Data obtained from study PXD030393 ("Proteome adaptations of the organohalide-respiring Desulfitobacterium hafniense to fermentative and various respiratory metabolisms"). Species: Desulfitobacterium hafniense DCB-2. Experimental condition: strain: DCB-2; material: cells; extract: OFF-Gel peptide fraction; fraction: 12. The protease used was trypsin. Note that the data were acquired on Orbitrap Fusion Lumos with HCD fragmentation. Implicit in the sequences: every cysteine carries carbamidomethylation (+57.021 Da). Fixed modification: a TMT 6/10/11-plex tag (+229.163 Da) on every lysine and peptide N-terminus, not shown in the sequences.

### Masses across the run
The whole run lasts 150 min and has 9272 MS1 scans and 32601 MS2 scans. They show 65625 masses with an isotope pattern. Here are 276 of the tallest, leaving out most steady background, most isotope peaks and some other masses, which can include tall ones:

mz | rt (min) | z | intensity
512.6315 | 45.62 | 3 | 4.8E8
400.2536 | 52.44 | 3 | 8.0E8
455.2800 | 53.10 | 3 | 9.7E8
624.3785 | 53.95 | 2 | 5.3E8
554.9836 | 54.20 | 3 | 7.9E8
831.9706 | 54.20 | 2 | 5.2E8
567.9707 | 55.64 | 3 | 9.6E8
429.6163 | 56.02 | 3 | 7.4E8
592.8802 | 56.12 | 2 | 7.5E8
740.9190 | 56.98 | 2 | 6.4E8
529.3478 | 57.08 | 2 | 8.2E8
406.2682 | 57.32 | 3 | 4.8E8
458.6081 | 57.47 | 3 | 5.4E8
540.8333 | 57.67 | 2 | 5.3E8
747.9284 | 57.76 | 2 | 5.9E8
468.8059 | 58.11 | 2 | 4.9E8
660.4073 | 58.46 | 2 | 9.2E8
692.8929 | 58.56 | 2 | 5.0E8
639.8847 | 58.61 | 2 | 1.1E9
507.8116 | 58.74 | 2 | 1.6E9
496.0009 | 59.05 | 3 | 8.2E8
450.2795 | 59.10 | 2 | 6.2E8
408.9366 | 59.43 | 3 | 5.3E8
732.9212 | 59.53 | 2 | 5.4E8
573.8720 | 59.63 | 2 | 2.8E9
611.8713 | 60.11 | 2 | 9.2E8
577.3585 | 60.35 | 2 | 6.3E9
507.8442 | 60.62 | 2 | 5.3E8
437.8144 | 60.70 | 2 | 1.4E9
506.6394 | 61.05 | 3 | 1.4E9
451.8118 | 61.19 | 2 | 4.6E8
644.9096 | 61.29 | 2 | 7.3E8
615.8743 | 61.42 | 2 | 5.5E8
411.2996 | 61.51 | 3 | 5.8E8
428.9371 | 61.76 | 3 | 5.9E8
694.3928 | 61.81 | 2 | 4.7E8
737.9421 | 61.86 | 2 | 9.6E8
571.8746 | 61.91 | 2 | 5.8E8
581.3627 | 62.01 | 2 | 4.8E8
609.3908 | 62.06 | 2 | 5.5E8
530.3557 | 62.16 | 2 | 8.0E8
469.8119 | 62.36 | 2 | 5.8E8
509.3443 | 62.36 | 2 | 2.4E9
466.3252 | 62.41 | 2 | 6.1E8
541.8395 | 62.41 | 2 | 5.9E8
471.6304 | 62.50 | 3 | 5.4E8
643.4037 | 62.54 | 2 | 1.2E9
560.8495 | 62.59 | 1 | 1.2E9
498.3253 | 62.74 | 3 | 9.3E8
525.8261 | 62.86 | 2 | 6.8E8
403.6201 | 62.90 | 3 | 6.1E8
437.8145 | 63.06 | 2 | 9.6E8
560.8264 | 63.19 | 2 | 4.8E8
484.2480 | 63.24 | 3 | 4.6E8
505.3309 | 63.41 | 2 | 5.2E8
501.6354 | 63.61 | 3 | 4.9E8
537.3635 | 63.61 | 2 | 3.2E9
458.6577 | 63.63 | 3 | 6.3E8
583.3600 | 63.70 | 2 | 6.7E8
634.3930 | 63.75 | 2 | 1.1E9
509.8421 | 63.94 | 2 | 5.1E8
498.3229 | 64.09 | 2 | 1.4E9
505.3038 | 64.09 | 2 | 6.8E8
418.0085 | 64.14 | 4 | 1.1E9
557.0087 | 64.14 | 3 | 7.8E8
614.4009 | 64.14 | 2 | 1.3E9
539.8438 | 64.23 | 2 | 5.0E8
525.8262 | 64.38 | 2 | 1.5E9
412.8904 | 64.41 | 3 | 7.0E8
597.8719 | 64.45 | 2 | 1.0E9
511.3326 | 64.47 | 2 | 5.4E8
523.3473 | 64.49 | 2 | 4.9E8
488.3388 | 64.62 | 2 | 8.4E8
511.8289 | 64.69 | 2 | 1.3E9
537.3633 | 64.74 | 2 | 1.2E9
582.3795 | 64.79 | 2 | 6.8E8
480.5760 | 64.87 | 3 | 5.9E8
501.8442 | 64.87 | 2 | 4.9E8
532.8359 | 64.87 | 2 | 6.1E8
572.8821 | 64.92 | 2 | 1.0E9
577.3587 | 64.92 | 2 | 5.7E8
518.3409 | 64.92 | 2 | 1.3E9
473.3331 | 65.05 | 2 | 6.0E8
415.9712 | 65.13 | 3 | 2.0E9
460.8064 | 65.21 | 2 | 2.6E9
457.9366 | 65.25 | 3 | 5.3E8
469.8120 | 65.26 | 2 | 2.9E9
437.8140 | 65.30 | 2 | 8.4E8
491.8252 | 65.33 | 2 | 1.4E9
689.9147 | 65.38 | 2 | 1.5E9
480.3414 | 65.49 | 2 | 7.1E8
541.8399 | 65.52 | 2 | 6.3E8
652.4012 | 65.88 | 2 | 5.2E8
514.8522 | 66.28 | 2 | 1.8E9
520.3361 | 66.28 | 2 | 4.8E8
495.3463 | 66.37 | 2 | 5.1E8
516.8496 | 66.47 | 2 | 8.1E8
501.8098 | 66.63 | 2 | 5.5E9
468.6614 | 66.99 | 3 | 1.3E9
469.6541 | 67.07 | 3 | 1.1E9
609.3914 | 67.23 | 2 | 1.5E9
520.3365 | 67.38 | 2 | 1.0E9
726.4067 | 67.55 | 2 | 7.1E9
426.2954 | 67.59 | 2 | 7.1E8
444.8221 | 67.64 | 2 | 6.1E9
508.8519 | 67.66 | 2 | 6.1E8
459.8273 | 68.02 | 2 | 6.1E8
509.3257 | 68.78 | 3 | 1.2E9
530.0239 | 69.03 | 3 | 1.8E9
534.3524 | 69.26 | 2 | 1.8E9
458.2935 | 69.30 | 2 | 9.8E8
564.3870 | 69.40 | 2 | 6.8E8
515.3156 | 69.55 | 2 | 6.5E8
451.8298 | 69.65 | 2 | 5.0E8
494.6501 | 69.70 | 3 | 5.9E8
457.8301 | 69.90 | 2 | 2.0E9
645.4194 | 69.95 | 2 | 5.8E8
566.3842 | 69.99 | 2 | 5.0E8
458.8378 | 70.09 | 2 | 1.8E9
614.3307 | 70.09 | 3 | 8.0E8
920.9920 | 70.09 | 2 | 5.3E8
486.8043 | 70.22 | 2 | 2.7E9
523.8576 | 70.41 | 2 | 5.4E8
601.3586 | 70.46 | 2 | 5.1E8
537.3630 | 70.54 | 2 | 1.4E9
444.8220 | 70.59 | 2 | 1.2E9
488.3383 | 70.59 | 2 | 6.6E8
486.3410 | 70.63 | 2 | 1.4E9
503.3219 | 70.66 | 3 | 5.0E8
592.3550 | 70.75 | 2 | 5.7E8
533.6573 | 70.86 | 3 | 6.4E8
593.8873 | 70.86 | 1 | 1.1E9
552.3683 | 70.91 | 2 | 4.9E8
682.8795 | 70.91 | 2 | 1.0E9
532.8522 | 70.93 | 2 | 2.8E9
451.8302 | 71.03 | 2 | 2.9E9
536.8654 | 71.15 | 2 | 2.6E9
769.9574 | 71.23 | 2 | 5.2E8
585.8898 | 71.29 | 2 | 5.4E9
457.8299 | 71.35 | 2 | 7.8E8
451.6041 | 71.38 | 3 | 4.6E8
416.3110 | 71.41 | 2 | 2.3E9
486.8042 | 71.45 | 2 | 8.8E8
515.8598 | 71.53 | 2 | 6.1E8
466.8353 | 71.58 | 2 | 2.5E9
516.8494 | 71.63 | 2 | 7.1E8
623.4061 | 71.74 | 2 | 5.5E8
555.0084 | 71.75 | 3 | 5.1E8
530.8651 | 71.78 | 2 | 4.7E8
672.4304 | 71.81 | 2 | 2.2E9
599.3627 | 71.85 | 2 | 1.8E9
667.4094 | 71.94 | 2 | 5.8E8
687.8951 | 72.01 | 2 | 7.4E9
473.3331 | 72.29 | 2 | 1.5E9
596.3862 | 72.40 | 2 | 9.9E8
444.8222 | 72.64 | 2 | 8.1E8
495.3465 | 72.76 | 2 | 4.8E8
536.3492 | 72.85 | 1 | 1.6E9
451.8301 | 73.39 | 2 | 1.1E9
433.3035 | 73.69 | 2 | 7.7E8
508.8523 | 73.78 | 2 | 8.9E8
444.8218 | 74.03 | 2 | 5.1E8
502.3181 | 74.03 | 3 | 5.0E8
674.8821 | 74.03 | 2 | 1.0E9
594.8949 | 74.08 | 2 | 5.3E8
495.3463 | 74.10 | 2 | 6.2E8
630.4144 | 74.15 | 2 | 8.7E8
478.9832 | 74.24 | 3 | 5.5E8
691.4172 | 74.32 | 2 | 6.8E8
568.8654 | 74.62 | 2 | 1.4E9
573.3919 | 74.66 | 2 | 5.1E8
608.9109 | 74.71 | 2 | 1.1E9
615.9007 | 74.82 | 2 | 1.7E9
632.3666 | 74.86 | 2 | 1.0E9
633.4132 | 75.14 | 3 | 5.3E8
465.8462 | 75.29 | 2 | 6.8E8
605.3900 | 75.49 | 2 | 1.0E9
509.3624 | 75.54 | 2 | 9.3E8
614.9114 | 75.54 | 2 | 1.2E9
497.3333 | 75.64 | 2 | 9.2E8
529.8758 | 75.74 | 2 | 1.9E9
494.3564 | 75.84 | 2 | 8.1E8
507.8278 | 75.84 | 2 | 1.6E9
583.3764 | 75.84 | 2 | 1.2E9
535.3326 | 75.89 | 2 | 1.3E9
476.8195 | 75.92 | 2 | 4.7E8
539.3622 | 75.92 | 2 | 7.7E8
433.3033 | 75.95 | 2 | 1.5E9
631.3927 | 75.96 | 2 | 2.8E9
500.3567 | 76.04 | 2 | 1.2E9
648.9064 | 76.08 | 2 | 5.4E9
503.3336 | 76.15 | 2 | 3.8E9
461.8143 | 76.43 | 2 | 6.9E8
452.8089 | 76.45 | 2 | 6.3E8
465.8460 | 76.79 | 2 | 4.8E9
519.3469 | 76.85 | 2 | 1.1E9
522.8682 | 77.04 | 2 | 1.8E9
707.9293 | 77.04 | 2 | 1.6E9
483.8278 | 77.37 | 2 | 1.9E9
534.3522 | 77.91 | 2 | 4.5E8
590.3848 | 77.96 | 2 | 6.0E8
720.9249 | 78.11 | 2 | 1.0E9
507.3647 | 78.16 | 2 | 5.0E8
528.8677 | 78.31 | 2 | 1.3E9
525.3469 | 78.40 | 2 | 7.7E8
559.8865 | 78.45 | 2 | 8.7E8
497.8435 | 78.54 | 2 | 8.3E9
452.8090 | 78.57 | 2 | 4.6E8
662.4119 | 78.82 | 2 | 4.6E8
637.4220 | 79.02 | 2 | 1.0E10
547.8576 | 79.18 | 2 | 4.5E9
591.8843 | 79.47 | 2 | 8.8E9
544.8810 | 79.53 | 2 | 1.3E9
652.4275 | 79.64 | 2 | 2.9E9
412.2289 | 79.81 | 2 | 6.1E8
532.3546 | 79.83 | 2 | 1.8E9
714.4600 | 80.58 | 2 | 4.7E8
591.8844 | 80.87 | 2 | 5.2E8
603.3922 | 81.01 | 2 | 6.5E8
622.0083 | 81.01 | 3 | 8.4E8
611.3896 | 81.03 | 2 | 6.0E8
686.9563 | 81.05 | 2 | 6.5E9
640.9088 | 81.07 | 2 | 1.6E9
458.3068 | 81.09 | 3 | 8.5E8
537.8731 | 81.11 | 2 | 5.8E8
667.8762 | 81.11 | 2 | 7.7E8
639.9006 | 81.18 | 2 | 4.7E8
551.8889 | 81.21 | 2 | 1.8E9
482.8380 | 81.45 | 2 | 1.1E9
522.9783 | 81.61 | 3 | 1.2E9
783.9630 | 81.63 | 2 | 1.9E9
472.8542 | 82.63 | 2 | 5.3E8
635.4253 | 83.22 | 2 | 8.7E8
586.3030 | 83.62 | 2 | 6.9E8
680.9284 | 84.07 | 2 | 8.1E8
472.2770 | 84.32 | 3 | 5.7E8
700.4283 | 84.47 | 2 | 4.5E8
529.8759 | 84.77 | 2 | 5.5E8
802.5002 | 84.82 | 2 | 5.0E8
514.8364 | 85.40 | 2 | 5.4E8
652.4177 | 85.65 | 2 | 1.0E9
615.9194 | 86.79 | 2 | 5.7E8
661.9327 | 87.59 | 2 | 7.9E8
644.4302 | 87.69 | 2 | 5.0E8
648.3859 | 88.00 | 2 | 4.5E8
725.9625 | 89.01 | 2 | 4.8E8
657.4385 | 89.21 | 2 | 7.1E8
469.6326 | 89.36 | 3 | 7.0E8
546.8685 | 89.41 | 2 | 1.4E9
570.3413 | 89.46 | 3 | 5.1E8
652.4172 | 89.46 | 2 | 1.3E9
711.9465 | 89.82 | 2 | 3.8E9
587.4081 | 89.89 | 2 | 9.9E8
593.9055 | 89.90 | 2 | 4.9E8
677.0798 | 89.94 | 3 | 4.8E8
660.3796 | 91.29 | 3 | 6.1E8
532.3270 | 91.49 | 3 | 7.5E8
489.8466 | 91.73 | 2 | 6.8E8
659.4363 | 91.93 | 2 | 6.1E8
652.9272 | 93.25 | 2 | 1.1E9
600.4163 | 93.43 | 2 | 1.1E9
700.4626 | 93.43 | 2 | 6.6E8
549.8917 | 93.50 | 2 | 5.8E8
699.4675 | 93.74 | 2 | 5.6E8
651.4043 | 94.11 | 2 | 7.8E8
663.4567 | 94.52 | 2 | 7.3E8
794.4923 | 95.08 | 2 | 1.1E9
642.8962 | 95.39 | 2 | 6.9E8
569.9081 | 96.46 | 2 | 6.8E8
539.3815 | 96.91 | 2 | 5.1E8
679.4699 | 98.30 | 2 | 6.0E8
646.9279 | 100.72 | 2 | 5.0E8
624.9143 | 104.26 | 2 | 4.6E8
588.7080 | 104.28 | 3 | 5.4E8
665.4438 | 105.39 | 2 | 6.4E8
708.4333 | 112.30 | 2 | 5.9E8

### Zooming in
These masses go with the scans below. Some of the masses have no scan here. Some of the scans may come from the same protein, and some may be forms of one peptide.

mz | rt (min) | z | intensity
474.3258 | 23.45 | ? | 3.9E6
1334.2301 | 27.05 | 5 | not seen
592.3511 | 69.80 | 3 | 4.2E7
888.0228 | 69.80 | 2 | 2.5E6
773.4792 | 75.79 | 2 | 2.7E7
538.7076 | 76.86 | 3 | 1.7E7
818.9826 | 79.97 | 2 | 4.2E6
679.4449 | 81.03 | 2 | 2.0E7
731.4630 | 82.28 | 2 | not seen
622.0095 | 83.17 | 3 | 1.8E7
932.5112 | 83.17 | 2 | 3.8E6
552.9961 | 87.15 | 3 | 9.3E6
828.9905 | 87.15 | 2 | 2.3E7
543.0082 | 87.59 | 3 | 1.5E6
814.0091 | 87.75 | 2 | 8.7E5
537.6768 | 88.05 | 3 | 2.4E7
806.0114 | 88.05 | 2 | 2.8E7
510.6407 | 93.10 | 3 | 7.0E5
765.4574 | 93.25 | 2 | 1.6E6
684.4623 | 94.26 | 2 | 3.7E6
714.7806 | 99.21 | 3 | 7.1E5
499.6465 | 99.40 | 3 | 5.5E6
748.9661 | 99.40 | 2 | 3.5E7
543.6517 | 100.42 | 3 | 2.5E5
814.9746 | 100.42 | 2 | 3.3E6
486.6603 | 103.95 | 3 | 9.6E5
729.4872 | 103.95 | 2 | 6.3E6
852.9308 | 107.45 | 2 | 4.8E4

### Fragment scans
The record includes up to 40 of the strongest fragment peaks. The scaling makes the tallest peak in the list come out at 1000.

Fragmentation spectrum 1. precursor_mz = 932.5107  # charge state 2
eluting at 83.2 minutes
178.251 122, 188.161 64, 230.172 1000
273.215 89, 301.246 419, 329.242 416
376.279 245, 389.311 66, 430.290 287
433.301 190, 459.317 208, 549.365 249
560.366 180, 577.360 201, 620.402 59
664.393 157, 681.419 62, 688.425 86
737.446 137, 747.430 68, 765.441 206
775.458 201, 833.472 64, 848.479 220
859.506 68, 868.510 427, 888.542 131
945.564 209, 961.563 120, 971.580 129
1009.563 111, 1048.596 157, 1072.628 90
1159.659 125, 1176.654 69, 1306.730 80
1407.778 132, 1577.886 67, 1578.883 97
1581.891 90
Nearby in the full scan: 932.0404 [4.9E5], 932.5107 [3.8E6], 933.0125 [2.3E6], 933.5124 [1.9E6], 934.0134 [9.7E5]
Assigned peaks: 376.28: y1 +K; 329.24: b1 +V; 430.29: b2 +T; 577.36: b3 +F; 664.39: b4 +S; 765.44: b5 +T; 459.32: y2-CH4SO; 560.37: y3-CH4SO; 688.43: y4-CH4SO; 775.46: y5-CH4SO; 888.54: y6-CH4SO; 747.43: b5-H2O; 848.48: b6-CH4SO; 961.56: b7-CH4SO; 1048.60: b8-CH4SO; 1176.65: b9-CH4SO; 301.25: a1; 549.37: a3; 737.45: a5; 230.17: intact tag
Interpretation: VTFSTM[Oxidation]LSQTM[Oxidation]K
Posterior probability: 99%

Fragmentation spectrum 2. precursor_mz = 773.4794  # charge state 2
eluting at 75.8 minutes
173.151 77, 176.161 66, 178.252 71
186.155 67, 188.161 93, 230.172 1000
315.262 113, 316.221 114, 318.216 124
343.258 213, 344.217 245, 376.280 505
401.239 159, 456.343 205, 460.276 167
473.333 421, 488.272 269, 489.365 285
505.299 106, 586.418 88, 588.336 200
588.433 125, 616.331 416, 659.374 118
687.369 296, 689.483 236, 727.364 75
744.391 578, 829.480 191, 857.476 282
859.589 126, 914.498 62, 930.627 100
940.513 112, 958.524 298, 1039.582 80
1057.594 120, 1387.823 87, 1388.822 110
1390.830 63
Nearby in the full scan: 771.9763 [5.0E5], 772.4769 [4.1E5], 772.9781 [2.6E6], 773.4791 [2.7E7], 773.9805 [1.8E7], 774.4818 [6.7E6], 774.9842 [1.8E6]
Assigned peaks: 376.28: y1 +K; 489.37: y2 +L; 588.43: y3 +V; 689.48: y4 +T; 859.59: y6 +GI; 930.63: y7 +A; 344.22: b1 +N; 401.24: b2 +G; 488.27: b3 +S; 616.33: b4 +Q; 687.37: b5 +A; 744.39: b6 +G; 857.48: b7 +I; 958.52: b8 +T; 1057.59: b9 +V; 727.36: b6-NH3; 940.51: b8-H2O; 1039.58: b9-H2O; 316.22: a1; 460.28: a3; 588.34: a4; 659.37: a5; 829.48: a7; 230.17: intact tag
Interpretation: NGSQAGITVLK
Posterior probability: 99%

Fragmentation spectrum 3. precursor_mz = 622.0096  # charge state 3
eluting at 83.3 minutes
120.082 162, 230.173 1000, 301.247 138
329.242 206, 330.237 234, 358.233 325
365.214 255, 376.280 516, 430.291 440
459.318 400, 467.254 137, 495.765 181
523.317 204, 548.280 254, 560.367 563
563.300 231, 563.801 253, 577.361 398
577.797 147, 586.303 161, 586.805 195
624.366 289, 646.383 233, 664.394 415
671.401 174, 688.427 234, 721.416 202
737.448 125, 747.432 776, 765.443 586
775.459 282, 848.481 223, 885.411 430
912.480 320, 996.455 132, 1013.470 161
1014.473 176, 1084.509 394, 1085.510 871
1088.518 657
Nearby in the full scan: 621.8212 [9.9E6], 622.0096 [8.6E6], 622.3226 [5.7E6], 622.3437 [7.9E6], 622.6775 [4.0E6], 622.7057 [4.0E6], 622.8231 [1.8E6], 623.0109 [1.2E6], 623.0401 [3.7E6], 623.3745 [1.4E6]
Same neutral mass as scan 1, at another charge and at about the same time. The peaks in common include scan 1's b1, b2, b3, b4, b5 and y1.
Assigned peaks: 376.28: y1 +K; 523.32: y2 +M[Oxidation]; 624.37: y3 +T; 329.24: b1 +V; 430.29: b2 +T; 577.36: b3 +F; 664.39: b4 +S; 765.44: b5 +T; 912.48: b6 +M[Oxidation]; 459.32: y2-CH4SO; 560.37: y3-CH4SO; 688.43: y4-CH4SO; 775.46: y5-CH4SO; 646.38: b4-H2O; 747.43: b5-H2O; 848.48: b6-CH4SO; 301.25: a1; 737.45: a5; 120.08: imm. F; 230.17: intact tag
Interpretation: VTFSTM[Oxidation]LSQTM[Oxidation]K
Posterior probability: 99%

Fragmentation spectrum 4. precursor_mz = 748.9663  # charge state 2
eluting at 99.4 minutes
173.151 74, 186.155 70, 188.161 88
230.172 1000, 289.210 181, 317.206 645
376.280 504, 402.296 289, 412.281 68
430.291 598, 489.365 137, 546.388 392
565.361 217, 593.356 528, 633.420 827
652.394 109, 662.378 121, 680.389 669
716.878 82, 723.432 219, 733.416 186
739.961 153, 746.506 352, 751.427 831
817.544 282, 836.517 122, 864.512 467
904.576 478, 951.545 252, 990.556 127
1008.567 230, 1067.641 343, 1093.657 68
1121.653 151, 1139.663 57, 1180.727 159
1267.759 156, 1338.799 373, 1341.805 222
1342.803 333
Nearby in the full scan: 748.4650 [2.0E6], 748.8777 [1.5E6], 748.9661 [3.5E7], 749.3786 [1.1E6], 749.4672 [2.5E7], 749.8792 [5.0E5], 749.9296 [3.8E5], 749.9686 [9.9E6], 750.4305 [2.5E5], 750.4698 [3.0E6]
Assigned peaks: 376.28: y1 +K; 489.37: y2 +L; 546.39: y3 +G; 633.42: y4 +S; 746.51: y5 +I; 817.54: y6 +A; 904.58: y7 +S; 1067.64: y8 +Y; 1180.73: y9 +L; 317.21: b1 +S; 430.29: b2 +L; 593.36: b3 +Y; 680.39: b4 +S; 751.43: b5 +A; 864.51: b6 +I; 951.55: b7 +S; 1008.57: b8 +G; 1121.65: b9 +L; 412.28: b2-H2O; 662.38: b4-H2O; 733.42: b5-H2O; 990.56: b8-H2O; 289.21: a1; 402.30: a2; 565.36: a3; 652.39: a4; 723.43: a5; 836.52: a6; 1093.66: a9; 739.96: precursor-H2O++; 230.17: intact tag
Interpretation: SLYSAISGLK
Posterior probability: 99%

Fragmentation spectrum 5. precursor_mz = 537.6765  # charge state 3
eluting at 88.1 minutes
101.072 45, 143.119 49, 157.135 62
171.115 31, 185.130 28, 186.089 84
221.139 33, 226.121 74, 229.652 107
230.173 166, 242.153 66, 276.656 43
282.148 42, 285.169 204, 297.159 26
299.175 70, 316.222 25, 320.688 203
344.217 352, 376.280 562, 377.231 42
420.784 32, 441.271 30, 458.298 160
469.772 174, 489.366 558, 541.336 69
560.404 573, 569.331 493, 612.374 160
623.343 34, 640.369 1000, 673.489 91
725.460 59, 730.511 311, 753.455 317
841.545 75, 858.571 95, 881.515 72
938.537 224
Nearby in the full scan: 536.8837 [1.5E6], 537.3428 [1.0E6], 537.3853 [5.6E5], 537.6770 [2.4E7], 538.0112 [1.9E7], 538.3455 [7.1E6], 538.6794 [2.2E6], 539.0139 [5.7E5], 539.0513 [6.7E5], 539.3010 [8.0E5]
Assigned peaks: 376.28: y1 +K; 489.37: y2 +L; 560.40: y3 +A; 673.49: y4 +L; 730.51: y5 +G; 858.57: y6 +Q; 344.22: b1 +N; 441.27: b2 +P; 569.33: b3 +Q; 640.37: b4 +A; 753.46: b5 +I; 881.52: b6 +Q; 938.54: b7 +G; 841.55: y6-NH3; 623.34: b4-NH3; 316.22: a1; 541.34: a3; 612.37: a4; 725.46: a5; 143.12: int. GL-CO; 157.14: int. AI-CO; 171.12: int. GL; 185.13: int. AI; 186.09: int. QG; 226.12: int. PQ; 242.15: int. IQ; 297.16: int. PQA; 299.18: int. IQG; 101.07: imm. Q; 230.17: intact tag
Interpretation: NPQAIQGLALK
Posterior probability: 99%

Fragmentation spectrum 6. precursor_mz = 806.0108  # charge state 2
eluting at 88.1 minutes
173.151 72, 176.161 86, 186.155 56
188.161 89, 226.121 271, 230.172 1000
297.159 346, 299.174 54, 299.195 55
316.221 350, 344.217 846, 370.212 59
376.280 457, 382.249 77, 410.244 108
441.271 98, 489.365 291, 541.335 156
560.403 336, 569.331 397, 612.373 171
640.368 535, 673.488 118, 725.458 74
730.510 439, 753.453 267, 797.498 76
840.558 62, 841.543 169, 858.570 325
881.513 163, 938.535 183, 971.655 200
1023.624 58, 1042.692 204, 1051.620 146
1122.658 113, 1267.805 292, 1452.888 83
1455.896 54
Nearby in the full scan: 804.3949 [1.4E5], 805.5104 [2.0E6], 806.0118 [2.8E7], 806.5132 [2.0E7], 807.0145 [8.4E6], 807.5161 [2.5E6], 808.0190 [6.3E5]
The same neutral mass as scan 5, at another charge and at about the same time. The peaks in common include that scan's b6, b7, y1, y2, y3, y4, y5 and y6.
Assigned peaks: 376.28: y1 +K; 489.37: y2 +L; 560.40: y3 +A; 673.49: y4 +L; 730.51: y5 +G; 858.57: y6 +Q; 971.66: y7 +I; 1042.69: y8 +A; 1267.81: y10 +PQ; 344.22: b1 +N; 441.27: b2 +P; 569.33: b3 +Q; 640.37: b4 +A; 753.45: b5 +I; 881.51: b6 +Q; 938.54: b7 +G; 1051.62: b8 +L; 1122.66: b9 +A; 841.54: y6-NH3; 316.22: a1; 541.34: a3; 612.37: a4; 725.46: a5; 1023.62: a8; 797.50: precursor-NH3++; 226.12: int. PQ; 297.16: int. PQA; 299.17: int. IQG; 370.21: int. AIQG; 410.24: int. PQAI; 230.17: intact tag
Interpretation: NPQAIQGLALK
Posterior probability: 99%

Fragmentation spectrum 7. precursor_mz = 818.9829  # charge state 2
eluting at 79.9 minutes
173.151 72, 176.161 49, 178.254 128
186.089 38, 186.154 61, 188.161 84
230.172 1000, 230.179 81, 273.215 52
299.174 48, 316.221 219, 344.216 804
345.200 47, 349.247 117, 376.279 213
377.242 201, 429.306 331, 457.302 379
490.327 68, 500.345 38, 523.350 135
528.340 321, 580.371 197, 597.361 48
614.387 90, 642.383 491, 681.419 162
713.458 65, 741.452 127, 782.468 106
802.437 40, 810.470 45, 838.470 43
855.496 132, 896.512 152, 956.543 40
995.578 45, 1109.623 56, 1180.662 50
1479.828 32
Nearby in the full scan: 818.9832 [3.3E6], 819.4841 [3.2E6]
Assigned peaks: 376.28: y1 +K; 523.35: y2 +F; 580.37: y3 +G; 681.42: y4 +T; 782.47: y5 +T; 896.51: y6 +N; 995.58: y7 +V; 1109.62: y8 +N; 1180.66: y9 +A; 344.22: b1 +N; 457.30: b2 +I; 528.34: b3 +A; 642.38: b4 +N; 741.45: b5 +V; 855.50: b6 +N; 956.54: b7 +T; 838.47: b6-NH3; 316.22: a1; 429.31: a2; 500.35: a3; 614.39: a4; 713.46: a5; 810.47: precursor-NH3++; 186.09: int. AN; 299.17: int. IAN; 230.17: intact tag
Interpretation: NIANVNTTGFK
Posterior probability: 99%

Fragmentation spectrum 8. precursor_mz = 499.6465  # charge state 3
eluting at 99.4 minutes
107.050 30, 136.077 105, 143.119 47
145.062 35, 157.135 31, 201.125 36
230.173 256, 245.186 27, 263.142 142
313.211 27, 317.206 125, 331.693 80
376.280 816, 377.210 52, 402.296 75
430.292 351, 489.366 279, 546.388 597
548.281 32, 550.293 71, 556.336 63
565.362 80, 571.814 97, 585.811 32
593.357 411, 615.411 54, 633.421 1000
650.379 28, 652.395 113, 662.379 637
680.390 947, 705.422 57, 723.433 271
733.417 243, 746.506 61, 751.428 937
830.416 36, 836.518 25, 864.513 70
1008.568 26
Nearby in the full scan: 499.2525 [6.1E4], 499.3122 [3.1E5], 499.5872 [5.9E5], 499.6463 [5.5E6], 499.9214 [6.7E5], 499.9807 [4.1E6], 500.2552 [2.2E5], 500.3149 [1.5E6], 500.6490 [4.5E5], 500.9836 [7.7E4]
Same neutral mass as scan 4, in a different charge state and at about the same time. Shared peaks include that scan's b5, b6, b8, y1, y2, y3, y4 and y5.
Assigned peaks: 376.28: y1 +K; 489.37: y2 +L; 245.19: y2++; 546.39: y3 +G; 633.42: y4 +S; 746.51: y5 +I; 317.21: b1 +S; 430.29: b2 +L; 593.36: b3 +Y; 680.39: b4 +S; 751.43: b5 +A; 864.51: b6 +I; 1008.57: b8 +SG; 615.41: y4-H2O; 662.38: b4-H2O; 733.42: b5-H2O; 402.30: a2; 565.36: a3; 652.40: a4; 723.43: a5; 836.52: a6; 145.06: int. SG; 201.13: int. IS; 136.08: imm. Y; 230.17: intact tag
Interpretation: SLYSAISGLK
Posterior probability: 99%

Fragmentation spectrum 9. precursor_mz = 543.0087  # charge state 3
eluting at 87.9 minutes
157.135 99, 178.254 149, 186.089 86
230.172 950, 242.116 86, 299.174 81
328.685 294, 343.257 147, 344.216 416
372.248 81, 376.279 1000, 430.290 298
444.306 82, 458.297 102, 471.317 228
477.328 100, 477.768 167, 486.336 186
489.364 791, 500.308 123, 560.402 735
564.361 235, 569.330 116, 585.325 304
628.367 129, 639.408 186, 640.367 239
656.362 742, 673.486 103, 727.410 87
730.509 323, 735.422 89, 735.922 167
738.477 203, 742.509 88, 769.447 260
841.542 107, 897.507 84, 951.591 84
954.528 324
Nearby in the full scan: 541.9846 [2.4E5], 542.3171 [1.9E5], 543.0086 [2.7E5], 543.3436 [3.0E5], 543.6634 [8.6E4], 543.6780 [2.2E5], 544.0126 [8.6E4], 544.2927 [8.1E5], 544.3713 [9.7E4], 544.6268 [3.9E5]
Against scan 5, the neutral mass is about 16.00 Da heavier. Shared peaks include that scan's b1, y1, y2, y3, y4 and y5. Moved by the same mass: scan 5's b3 to 585.33, b4 to 656.36, b5 to 769.45, b6 to 897.51, b7 to 954.53.
Assigned peaks: 376.28: y1 +K; 489.36: y2 +L; 560.40: y3 +A; 673.49: y4 +L; 730.51: y5 +G; 344.22: b1 +N; 585.33: b3 +P[Oxidation]Q; 656.36: b4 +A; 769.45: b5 +I; 897.51: b6 +Q; 954.53: b7 +G; 841.54: y6-NH3; 628.37: a4; 186.09: int. QG; 242.12: int. P[Oxidation]Q; 299.17: int. IQG; 230.17: intact tag
Interpretation: NP[Oxidation]QAIQGLALK
Posterior probability: 70%
Other possibilities: something unlisted - 30%

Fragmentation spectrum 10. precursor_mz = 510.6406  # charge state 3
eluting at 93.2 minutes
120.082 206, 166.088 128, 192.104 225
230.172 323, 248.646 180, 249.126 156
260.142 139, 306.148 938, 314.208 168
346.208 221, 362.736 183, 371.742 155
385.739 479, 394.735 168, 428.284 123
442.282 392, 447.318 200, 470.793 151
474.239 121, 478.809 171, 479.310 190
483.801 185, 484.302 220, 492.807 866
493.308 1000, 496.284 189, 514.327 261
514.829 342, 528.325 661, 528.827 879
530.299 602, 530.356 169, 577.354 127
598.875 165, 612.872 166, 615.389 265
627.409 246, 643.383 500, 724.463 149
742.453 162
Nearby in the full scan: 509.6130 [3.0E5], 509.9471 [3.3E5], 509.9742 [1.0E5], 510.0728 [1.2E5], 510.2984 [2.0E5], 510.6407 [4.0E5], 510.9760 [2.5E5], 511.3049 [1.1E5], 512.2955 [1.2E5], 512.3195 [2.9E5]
Assigned peaks: 447.32: y2 +AK; 346.21: y4++ +PM[Oxidation]; 394.74: y5++ +P; 530.30: b2 +WN; 643.38: b3 +L; 742.45: b4 +V; 530.36: y3-CH4SO; 627.41: y4-CH4SO; 314.21: y4-CH4SO++; 724.46: y5-CH4SO; 362.74: y5-CH4SO++; 615.39: a3; 230.17: intact tag
Interpretation: WNLVPPM[Oxidation]AK
Posterior probability: 99%

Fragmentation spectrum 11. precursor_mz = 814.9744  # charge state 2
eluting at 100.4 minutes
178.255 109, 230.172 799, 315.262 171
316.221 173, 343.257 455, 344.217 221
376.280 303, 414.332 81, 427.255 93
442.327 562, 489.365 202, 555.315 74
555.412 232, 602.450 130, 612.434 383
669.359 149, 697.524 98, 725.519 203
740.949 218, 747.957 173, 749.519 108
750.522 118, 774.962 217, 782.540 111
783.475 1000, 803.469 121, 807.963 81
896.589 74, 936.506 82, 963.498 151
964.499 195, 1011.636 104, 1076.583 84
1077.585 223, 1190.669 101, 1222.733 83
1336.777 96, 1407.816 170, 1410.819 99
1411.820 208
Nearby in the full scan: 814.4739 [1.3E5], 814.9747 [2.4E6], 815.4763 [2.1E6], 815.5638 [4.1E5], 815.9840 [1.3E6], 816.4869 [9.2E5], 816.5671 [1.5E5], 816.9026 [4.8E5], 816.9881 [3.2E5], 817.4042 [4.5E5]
Assigned peaks: 376.28: y1 +K; 489.37: y2 +L; 602.45: y3 +L; 749.52: y4 +F; 896.59: y5 +F; 344.22: b1 +N; 427.26: b2-CH4SO; 555.32: b3-CH4SO; 669.36: b4-CH4SO; 963.50: b6-CH4SO; 1076.58: b7-CH4SO; 316.22: a1; 230.17: intact tag
Interpretation: NM[Oxidation]QNFFLLK
Posterior probability: 90%

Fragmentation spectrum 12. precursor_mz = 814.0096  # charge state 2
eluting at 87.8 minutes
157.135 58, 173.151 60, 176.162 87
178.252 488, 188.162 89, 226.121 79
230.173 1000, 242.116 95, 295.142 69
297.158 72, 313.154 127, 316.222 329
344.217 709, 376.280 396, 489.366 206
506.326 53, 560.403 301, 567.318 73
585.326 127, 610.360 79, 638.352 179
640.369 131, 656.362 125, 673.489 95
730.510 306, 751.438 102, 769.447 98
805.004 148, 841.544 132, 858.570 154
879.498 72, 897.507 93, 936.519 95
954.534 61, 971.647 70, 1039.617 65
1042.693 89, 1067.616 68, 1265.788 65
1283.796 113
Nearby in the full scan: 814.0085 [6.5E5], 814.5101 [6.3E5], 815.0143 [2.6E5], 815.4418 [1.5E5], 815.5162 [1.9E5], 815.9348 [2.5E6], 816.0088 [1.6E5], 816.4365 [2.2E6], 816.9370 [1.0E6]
Relative to scan 5, the neutral mass is about 16.00 Da heavier. The peaks in common include scan 5's b1, y1, y2, y3, y4, y5 and y6. Moved by the same mass: that scan's b3 to 585.33, b4 to 656.36, b5 to 769.45, b6 to 897.51, b7 to 954.53.
Assigned peaks: 376.28: y1 +K; 489.37: y2 +L; 560.40: y3 +A; 673.49: y4 +L; 730.51: y5 +G; 858.57: y6 +Q; 971.65: y7 +I; 1042.69: y8 +A; 1283.80: y10 +P[Oxidation]Q; 344.22: b1 +N; 585.33: b3 +P[Oxidation]Q; 656.36: b4 +A; 769.45: b5 +I; 897.51: b6 +Q; 954.53: b7 +G; 1067.62: b8 +L; 841.54: y6-NH3; 567.32: b3-H2O; 638.35: b4-H2O; 751.44: b5-H2O; 879.50: b6-H2O; 936.52: b7-H2O; 316.22: a1; 1039.62: a8; 805.00: precursor-H2O++; 242.12: int. P[Oxidation]Q; 313.15: int. P[Oxidation]QA; 230.17: intact tag
Interpretation: NP[Oxidation]QAIQGLALK
Posterior probability: 75%
Other possibilities: something unlisted - 25%

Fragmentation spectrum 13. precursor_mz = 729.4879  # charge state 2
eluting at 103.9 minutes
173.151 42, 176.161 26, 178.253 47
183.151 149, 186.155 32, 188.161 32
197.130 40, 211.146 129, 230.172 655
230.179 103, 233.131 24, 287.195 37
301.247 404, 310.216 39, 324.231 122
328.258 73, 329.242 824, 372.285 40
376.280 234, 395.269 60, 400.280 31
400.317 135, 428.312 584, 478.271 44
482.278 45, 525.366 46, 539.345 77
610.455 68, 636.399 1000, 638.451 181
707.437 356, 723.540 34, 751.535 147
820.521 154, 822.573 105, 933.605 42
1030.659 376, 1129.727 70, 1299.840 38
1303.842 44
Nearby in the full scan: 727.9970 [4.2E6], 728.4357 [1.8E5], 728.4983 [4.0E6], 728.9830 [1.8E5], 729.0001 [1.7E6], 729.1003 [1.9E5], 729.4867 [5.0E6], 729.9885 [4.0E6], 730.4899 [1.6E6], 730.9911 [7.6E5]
Assigned peaks: 376.28: y1 +K; 539.35: y2 +Y; 636.40: y3 +P; 707.44: y4 +A; 820.52: y5 +L; 933.61: y6 +I; 1030.66: y7 +P; 1129.73: y8 +V; 329.24: b1 +V; 428.31: b2 +V; 525.37: b3 +P; 638.45: b4 +I; 751.54: b5 +L; 822.57: b6 +A; 301.25: a1; 400.32: a2; 610.46: a4; 723.54: a5; 183.15: int. PI-CO; 197.13: int. VP; 211.15: int. PI; 310.22: int. VPI; 324.23: int. PIL; 395.27: int. PILA; 230.17: intact tag
Interpretation: VVPILAPYK
Posterior probability: 99%

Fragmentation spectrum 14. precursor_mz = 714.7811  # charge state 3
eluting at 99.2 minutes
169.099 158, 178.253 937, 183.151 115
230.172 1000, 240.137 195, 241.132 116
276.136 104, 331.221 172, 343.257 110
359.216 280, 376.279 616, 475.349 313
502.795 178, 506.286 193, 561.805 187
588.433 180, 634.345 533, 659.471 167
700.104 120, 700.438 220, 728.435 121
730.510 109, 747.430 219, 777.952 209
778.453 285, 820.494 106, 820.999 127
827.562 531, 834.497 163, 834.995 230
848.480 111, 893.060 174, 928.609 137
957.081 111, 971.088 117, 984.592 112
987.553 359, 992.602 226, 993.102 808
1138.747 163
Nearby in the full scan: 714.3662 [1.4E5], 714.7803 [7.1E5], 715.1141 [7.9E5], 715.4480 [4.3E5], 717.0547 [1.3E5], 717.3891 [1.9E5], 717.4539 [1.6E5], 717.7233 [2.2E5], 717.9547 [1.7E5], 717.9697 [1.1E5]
Assigned peaks: 376.28: y1 +K; 475.35: y2 +V; 588.43: y3 +L; 659.47: y4 +A; 730.51: y5 +A; 827.56: y6 +P; 928.61: y7 +T; 1138.75: y9 +PL; 359.22: b1 +E; 506.29: b2 +F; 634.35: b3 +Q; 747.43: b4 +L; 848.48: b5 +T; 502.80: b6++ +R; 777.95: b12++; 834.50: b13++ +L; 987.55: b6-NH3; 331.22: a1; 169.10: int. PA; 240.14: int. PAA; 276.14: int. FQ; 230.17: intact tag; 778.45: b12++ isotope; 835.00: b13++ isotope
Interpretation: EFQLTRPLTPAALVK
Posterior probability: 99%

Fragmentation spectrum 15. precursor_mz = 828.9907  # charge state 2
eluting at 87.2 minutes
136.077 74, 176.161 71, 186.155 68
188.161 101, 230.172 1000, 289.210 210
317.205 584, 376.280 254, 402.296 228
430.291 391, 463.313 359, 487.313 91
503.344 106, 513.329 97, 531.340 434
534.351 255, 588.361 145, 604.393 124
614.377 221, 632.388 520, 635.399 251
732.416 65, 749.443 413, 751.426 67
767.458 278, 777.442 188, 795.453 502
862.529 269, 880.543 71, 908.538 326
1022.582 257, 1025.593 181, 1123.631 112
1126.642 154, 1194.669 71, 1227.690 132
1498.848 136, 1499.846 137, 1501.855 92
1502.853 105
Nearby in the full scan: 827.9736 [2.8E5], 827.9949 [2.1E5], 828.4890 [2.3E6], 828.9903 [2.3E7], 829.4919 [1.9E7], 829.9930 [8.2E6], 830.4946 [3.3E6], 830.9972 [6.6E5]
Assigned peaks: 376.28: y1 +K; 463.31: y2 +S; 534.35: y3 +A; 635.40: y4 +T; 749.44: y5 +N; 862.53: y6 +L; 1025.59: y7 +Y; 1126.64: y8 +T; 1227.69: y9 +T; 317.21: b1 +S; 430.29: b2 +L; 531.34: b3 +T; 632.39: b4 +T; 795.45: b5 +Y; 908.54: b6 +L; 1022.58: b7 +N; 1123.63: b8 +T; 1194.67: b9 +A; 732.42: y5-NH3; 513.33: b3-H2O; 614.38: b4-H2O; 777.44: b5-H2O; 289.21: a1; 402.30: a2; 503.34: a3; 604.39: a4; 767.46: a5; 880.54: a6; 136.08: imm. Y; 230.17: intact tag
Interpretation: SLTTYLNTASK
Posterior probability: 99%

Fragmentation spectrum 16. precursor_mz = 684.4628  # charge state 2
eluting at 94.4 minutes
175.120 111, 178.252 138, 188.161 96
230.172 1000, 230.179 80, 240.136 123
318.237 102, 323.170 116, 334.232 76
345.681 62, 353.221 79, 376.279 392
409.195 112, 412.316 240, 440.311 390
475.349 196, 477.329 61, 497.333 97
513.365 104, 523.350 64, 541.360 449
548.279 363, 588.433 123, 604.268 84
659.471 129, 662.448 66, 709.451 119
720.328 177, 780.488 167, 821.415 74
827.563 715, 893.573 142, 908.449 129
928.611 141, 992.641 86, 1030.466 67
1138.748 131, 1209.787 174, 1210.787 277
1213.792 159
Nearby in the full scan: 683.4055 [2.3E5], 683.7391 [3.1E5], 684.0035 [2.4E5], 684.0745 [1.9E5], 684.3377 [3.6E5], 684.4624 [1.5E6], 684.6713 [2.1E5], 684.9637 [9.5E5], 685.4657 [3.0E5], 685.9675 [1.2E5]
Compared with scan 14, the neutral mass is about 774.41 Da lighter. Shared peaks include that scan's y1, y2, y3, y4, y6 and y7.
Assigned peaks: 376.28: y1 +K; 475.35: y2 +V; 588.43: y3 +L; 659.47: y4 +A; 827.56: y6 +PA; 928.61: y7 +T; 440.31: b2 +PL; 541.36: b3 +T; 709.45: b5 +PA; 780.49: b6 +A; 893.57: b7 +L; 992.64: b8 +V; 523.35: b3-H2O; 412.32: a2; 513.37: a3; 240.14: int. PAA; 353.22: int. PAAL; 230.17: intact tag
Interpretation: PLTPAALVK
Posterior probability: 99%

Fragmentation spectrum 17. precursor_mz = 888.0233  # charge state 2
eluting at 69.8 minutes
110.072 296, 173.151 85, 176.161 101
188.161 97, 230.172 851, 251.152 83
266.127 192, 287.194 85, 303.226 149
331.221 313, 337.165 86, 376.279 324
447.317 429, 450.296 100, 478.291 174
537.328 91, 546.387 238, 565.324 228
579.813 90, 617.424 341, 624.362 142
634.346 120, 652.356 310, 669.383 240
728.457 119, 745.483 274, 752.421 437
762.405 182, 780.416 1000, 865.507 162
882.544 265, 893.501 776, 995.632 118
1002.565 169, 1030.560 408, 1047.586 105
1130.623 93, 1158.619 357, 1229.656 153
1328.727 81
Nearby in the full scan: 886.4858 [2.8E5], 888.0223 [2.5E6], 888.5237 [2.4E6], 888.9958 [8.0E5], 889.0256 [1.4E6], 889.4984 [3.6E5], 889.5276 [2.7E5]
Assigned peaks: 376.28: y1 +K; 447.32: y2 +A; 546.39: y3 +V; 617.42: y4 +A; 745.48: y5 +Q; 882.54: y6 +H; 995.63: y7 +L; 331.22: b1 +T; 478.29: b2 +F; 565.32: b3 +S; 652.36: b4 +S; 780.42: b5 +Q; 893.50: b6 +L; 1030.56: b7 +H; 1158.62: b8 +Q; 579.81: b8++; 1229.66: b9 +A; 1328.73: b10 +V; 728.46: y5-NH3; 634.35: b4-H2O; 762.41: b5-H2O; 303.23: a1; 450.30: a2; 537.33: a3; 624.36: a4; 752.42: a5; 865.51: a6; 1002.57: a7; 1130.62: a8; 251.15: int. LH; 266.13: int. HQ; 337.17: int. HQA; 110.07: imm. H; 230.17: intact tag
Interpretation: TFSSQLHQAVAK
Posterior probability: 99%

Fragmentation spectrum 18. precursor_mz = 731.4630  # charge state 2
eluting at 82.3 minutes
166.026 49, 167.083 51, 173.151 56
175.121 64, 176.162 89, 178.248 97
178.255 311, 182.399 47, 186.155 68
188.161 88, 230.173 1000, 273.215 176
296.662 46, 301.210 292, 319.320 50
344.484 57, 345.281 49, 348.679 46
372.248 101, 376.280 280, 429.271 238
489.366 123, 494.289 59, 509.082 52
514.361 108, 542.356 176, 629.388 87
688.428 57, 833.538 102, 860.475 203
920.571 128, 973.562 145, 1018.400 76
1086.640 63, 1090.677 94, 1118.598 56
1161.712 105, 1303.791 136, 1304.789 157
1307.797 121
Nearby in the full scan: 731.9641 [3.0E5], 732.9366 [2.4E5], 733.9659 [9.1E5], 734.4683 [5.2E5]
Assigned peaks: 376.28: y1 +K; 489.37: y2 +L; 833.54: y6; 920.57: y7 +S; 1090.68: y9 +GI; 1161.71: y10 +A; 301.21: b1 +A; 372.25: b2 +A; 429.27: b3 +G; 542.36: b4 +I; 629.39: b5 +S; 860.48: b8 +SGS; 973.56: b9 +L; 1086.64: b10 +L; 273.22: a1; 514.36: a4; 230.17: intact tag
Interpretation: AAGISSGSLLK
Posterior probability: 99%

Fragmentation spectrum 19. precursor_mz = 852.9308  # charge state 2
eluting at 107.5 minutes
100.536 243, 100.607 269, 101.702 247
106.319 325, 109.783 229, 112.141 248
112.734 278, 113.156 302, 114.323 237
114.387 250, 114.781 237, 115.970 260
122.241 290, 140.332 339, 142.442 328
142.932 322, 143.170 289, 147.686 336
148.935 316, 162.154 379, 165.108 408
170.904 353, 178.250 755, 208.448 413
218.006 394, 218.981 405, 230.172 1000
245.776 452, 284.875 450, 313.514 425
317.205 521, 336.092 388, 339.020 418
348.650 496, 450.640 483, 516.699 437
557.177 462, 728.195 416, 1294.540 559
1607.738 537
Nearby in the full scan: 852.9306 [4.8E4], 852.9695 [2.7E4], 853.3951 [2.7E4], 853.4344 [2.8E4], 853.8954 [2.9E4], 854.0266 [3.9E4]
Assigned peaks: nothing assigned
Interpretation: unknown

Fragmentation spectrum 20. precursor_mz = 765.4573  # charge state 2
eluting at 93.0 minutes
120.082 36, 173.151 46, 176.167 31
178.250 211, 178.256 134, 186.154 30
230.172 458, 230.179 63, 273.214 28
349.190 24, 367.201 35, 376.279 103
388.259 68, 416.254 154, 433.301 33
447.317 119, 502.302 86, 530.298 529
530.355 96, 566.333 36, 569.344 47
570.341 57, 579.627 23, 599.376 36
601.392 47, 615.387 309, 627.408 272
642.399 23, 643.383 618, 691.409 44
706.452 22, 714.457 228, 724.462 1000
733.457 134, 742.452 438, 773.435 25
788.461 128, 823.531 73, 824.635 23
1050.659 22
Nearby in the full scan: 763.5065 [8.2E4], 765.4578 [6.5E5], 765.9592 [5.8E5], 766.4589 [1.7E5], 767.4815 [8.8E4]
Same neutral mass as scan 10, at another charge and at about the same time. Recurring here: that scan's b2, b3, b4 and y2.
Assigned peaks: 376.28: y1 +K; 447.32: y2 +A; 691.41: y4 +PM[Oxidation]; 788.46: y5 +P; 416.25: b1 +W; 530.30: b2 +N; 643.38: b3 +L; 742.45: b4 +V; 530.36: y3-CH4SO; 627.41: y4-CH4SO; 724.46: y5-CH4SO; 823.53: y6-CH4SO; 1050.66: y8-CH4SO; 388.26: a1; 502.30: a2; 615.39: a3; 714.46: a4; 733.46: precursor-CH4SO++; 230.17: intact tag
Interpretation: WNLVPPM[Oxidation]AK
Posterior probability: 99%

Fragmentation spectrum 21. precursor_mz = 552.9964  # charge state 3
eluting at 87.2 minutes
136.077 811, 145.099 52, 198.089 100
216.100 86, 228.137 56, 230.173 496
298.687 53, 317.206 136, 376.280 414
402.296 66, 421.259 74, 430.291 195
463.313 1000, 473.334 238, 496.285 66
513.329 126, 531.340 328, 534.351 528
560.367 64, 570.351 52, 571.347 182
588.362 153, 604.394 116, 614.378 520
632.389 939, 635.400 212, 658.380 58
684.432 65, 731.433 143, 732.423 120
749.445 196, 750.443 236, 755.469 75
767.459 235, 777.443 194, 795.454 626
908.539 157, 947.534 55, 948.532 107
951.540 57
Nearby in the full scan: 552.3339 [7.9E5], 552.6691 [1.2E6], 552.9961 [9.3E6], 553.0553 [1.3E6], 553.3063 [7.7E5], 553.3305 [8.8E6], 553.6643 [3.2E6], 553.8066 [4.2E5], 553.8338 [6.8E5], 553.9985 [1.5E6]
Same neutral mass as scan 15, at another charge and at about the same time. Recurring here: that scan's b4, b5, b6, y1, y2, y3, y4 and y5.
Assigned peaks: 376.28: y1 +K; 463.31: y2 +S; 534.35: y3 +A; 635.40: y4 +T; 749.45: y5 +N; 317.21: b1 +S; 430.29: b2 +L; 531.34: b3 +T; 632.39: b4 +T; 795.45: b5 +Y; 908.54: b6 +L; 731.43: y5-H2O; 732.42: y5-NH3; 513.33: b3-H2O; 614.38: b4-H2O; 777.44: b5-H2O; 402.30: a2; 604.39: a4; 767.46: a5; 198.09: int. NT-H2O; 216.10: int. NT; 228.14: int. LN; 136.08: imm. Y; 230.17: intact tag
Interpretation: SLTTYLNTASK
Posterior probability: 99%

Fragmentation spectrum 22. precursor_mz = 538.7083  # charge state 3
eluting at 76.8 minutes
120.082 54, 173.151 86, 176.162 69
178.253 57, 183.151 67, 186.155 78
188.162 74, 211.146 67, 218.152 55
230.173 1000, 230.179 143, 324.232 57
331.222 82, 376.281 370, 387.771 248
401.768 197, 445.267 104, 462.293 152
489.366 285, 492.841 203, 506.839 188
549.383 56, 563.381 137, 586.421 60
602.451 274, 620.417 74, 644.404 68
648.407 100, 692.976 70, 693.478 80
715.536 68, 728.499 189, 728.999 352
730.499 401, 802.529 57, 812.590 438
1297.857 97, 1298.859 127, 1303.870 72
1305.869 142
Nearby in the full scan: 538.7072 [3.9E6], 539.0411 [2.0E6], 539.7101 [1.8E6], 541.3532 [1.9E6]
Assigned peaks: 376.28: y1 +K; 489.37: y2 +L; 602.45: y3 +L; 715.54: y4 +I; 812.59: y5 +P; 331.22: b1 +T; 445.27: b2 +N; 802.53: b3 +K; 401.77: b3++; 506.84: b5++ +PI; 563.38: b6++ +L; 324.23: int. PIL; 230.17: intact tag
Interpretation: TNKPILLK
Posterior probability: 99%

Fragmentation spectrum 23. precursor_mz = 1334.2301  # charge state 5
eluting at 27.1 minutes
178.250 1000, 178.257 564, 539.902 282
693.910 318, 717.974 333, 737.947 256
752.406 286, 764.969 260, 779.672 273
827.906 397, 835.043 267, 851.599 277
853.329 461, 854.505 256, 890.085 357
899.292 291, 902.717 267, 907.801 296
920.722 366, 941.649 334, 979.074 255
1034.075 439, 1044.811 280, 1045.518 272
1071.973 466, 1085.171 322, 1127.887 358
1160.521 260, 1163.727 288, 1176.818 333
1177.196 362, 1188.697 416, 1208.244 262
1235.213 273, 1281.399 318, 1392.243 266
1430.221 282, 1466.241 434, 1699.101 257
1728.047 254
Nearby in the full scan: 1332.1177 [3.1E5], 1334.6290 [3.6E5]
Assigned peaks: nothing assigned
Interpretation: not identified

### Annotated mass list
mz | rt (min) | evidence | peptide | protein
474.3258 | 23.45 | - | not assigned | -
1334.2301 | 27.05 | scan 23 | not assigned | -
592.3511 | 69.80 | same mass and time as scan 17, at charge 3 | TFSSQLHQAVAK | Hydantoinase/oxoprolinase (B8FWE8)
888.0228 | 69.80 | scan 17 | TFSSQLHQAVAK | Hydantoinase/oxoprolinase (B8FWE8)
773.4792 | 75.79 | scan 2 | NGSQAGITVLK | Hydantoinase/oxoprolinase (B8FWE8)
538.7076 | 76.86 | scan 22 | TNKPILLK | Phospho-2-dehydro-3-deoxyheptonate aldolase (B8FPI0)
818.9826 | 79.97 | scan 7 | NIANVNTTGFK | Flagellar hook protein FlgE (B8FTP1)
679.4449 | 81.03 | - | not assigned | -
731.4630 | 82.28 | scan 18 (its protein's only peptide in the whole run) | AAGISSGSLLK | Putative transcriptional regulator, XRE family (B8FU40) (rests on one peptide)
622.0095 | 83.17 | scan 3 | VTFSTM[Oxidation]LSQTM[Oxidation]K | Flagellar hook protein FlgE (B8FTP1)
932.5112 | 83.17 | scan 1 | VTFSTM[Oxidation]LSQTM[Oxidation]K | Flagellar hook protein FlgE (B8FTP1)
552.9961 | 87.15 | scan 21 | SLTTYLNTASK | Hydantoinase/oxoprolinase (B8FWE8)
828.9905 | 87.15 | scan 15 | SLTTYLNTASK | Hydantoinase/oxoprolinase (B8FWE8)
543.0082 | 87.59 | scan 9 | NP[Oxidation]QAIQGLALK (uncertain) | Hydantoinase/oxoprolinase (B8FWE8), if the peptide is right
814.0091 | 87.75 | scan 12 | NP[Oxidation]QAIQGLALK (uncertain) | Hydantoinase/oxoprolinase (B8FWE8), if the peptide is right
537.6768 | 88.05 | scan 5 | NPQAIQGLALK | Hydantoinase/oxoprolinase (B8FWE8)
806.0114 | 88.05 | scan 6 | NPQAIQGLALK | Hydantoinase/oxoprolinase (B8FWE8)
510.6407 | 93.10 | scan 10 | WNLVPPM[Oxidation]AK | Phospho-2-dehydro-3-deoxyheptonate aldolase (B8FPI0)
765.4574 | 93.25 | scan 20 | WNLVPPM[Oxidation]AK | Phospho-2-dehydro-3-deoxyheptonate aldolase (B8FPI0)
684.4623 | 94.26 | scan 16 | PLTPAALVK | Transposase (B8FTV1)
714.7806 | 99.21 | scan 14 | EFQLTRPLTPAALVK | Transposase (B8FTV1)
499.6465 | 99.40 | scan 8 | SLYSAISGLK | Flagellar hook protein FlgE (B8FTP1)
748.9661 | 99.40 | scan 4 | SLYSAISGLK | Flagellar hook protein FlgE (B8FTP1)
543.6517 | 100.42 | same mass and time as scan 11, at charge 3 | NM[Oxidation]QNFFLLK | Phospho-2-dehydro-3-deoxyheptonate aldolase (B8FPI0)
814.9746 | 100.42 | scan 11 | NM[Oxidation]QNFFLLK | Phospho-2-dehydro-3-deoxyheptonate aldolase (B8FPI0)
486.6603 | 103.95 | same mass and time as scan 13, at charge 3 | VVPILAPYK | Phospho-2-dehydro-3-deoxyheptonate aldolase (B8FPI0)
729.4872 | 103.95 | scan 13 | VVPILAPYK | Phospho-2-dehydro-3-deoxyheptonate aldolase (B8FPI0)
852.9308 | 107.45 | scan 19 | not assigned | -

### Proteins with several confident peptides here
- Scans 1, 3, 4, 7 and 8: 3 peptides of Flagellar hook protein FlgE (Dhaf_4124, B8FTP1). These scans cover residues 4-13, 25-35 and 39-50 of its 426 residues.
- Scans 2, 5, 6, 15, 17 and 21: 4 peptides of Hydantoinase/oxoprolinase (Dhaf_2734, B8FWE8). These scans cover residues 180-190, 195-217 and 369-379 of its 559 residues. Scans 9 and 12 may belong here too.
- Scans 10, 11, 13, 20 and 22: 4 peptides of Phospho-2-dehydro-3-deoxyheptonate aldolase (Dhaf_3394, B8FPI0). These scans cover residues 62-70, 187-195, 200-207 and 277-285 of its 342 residues.
- Scans 14 and 16: 2 peptides of Transposase (Dhaf_4186, B8FTV1). These scans cover residues 97-111 of its 509 residues.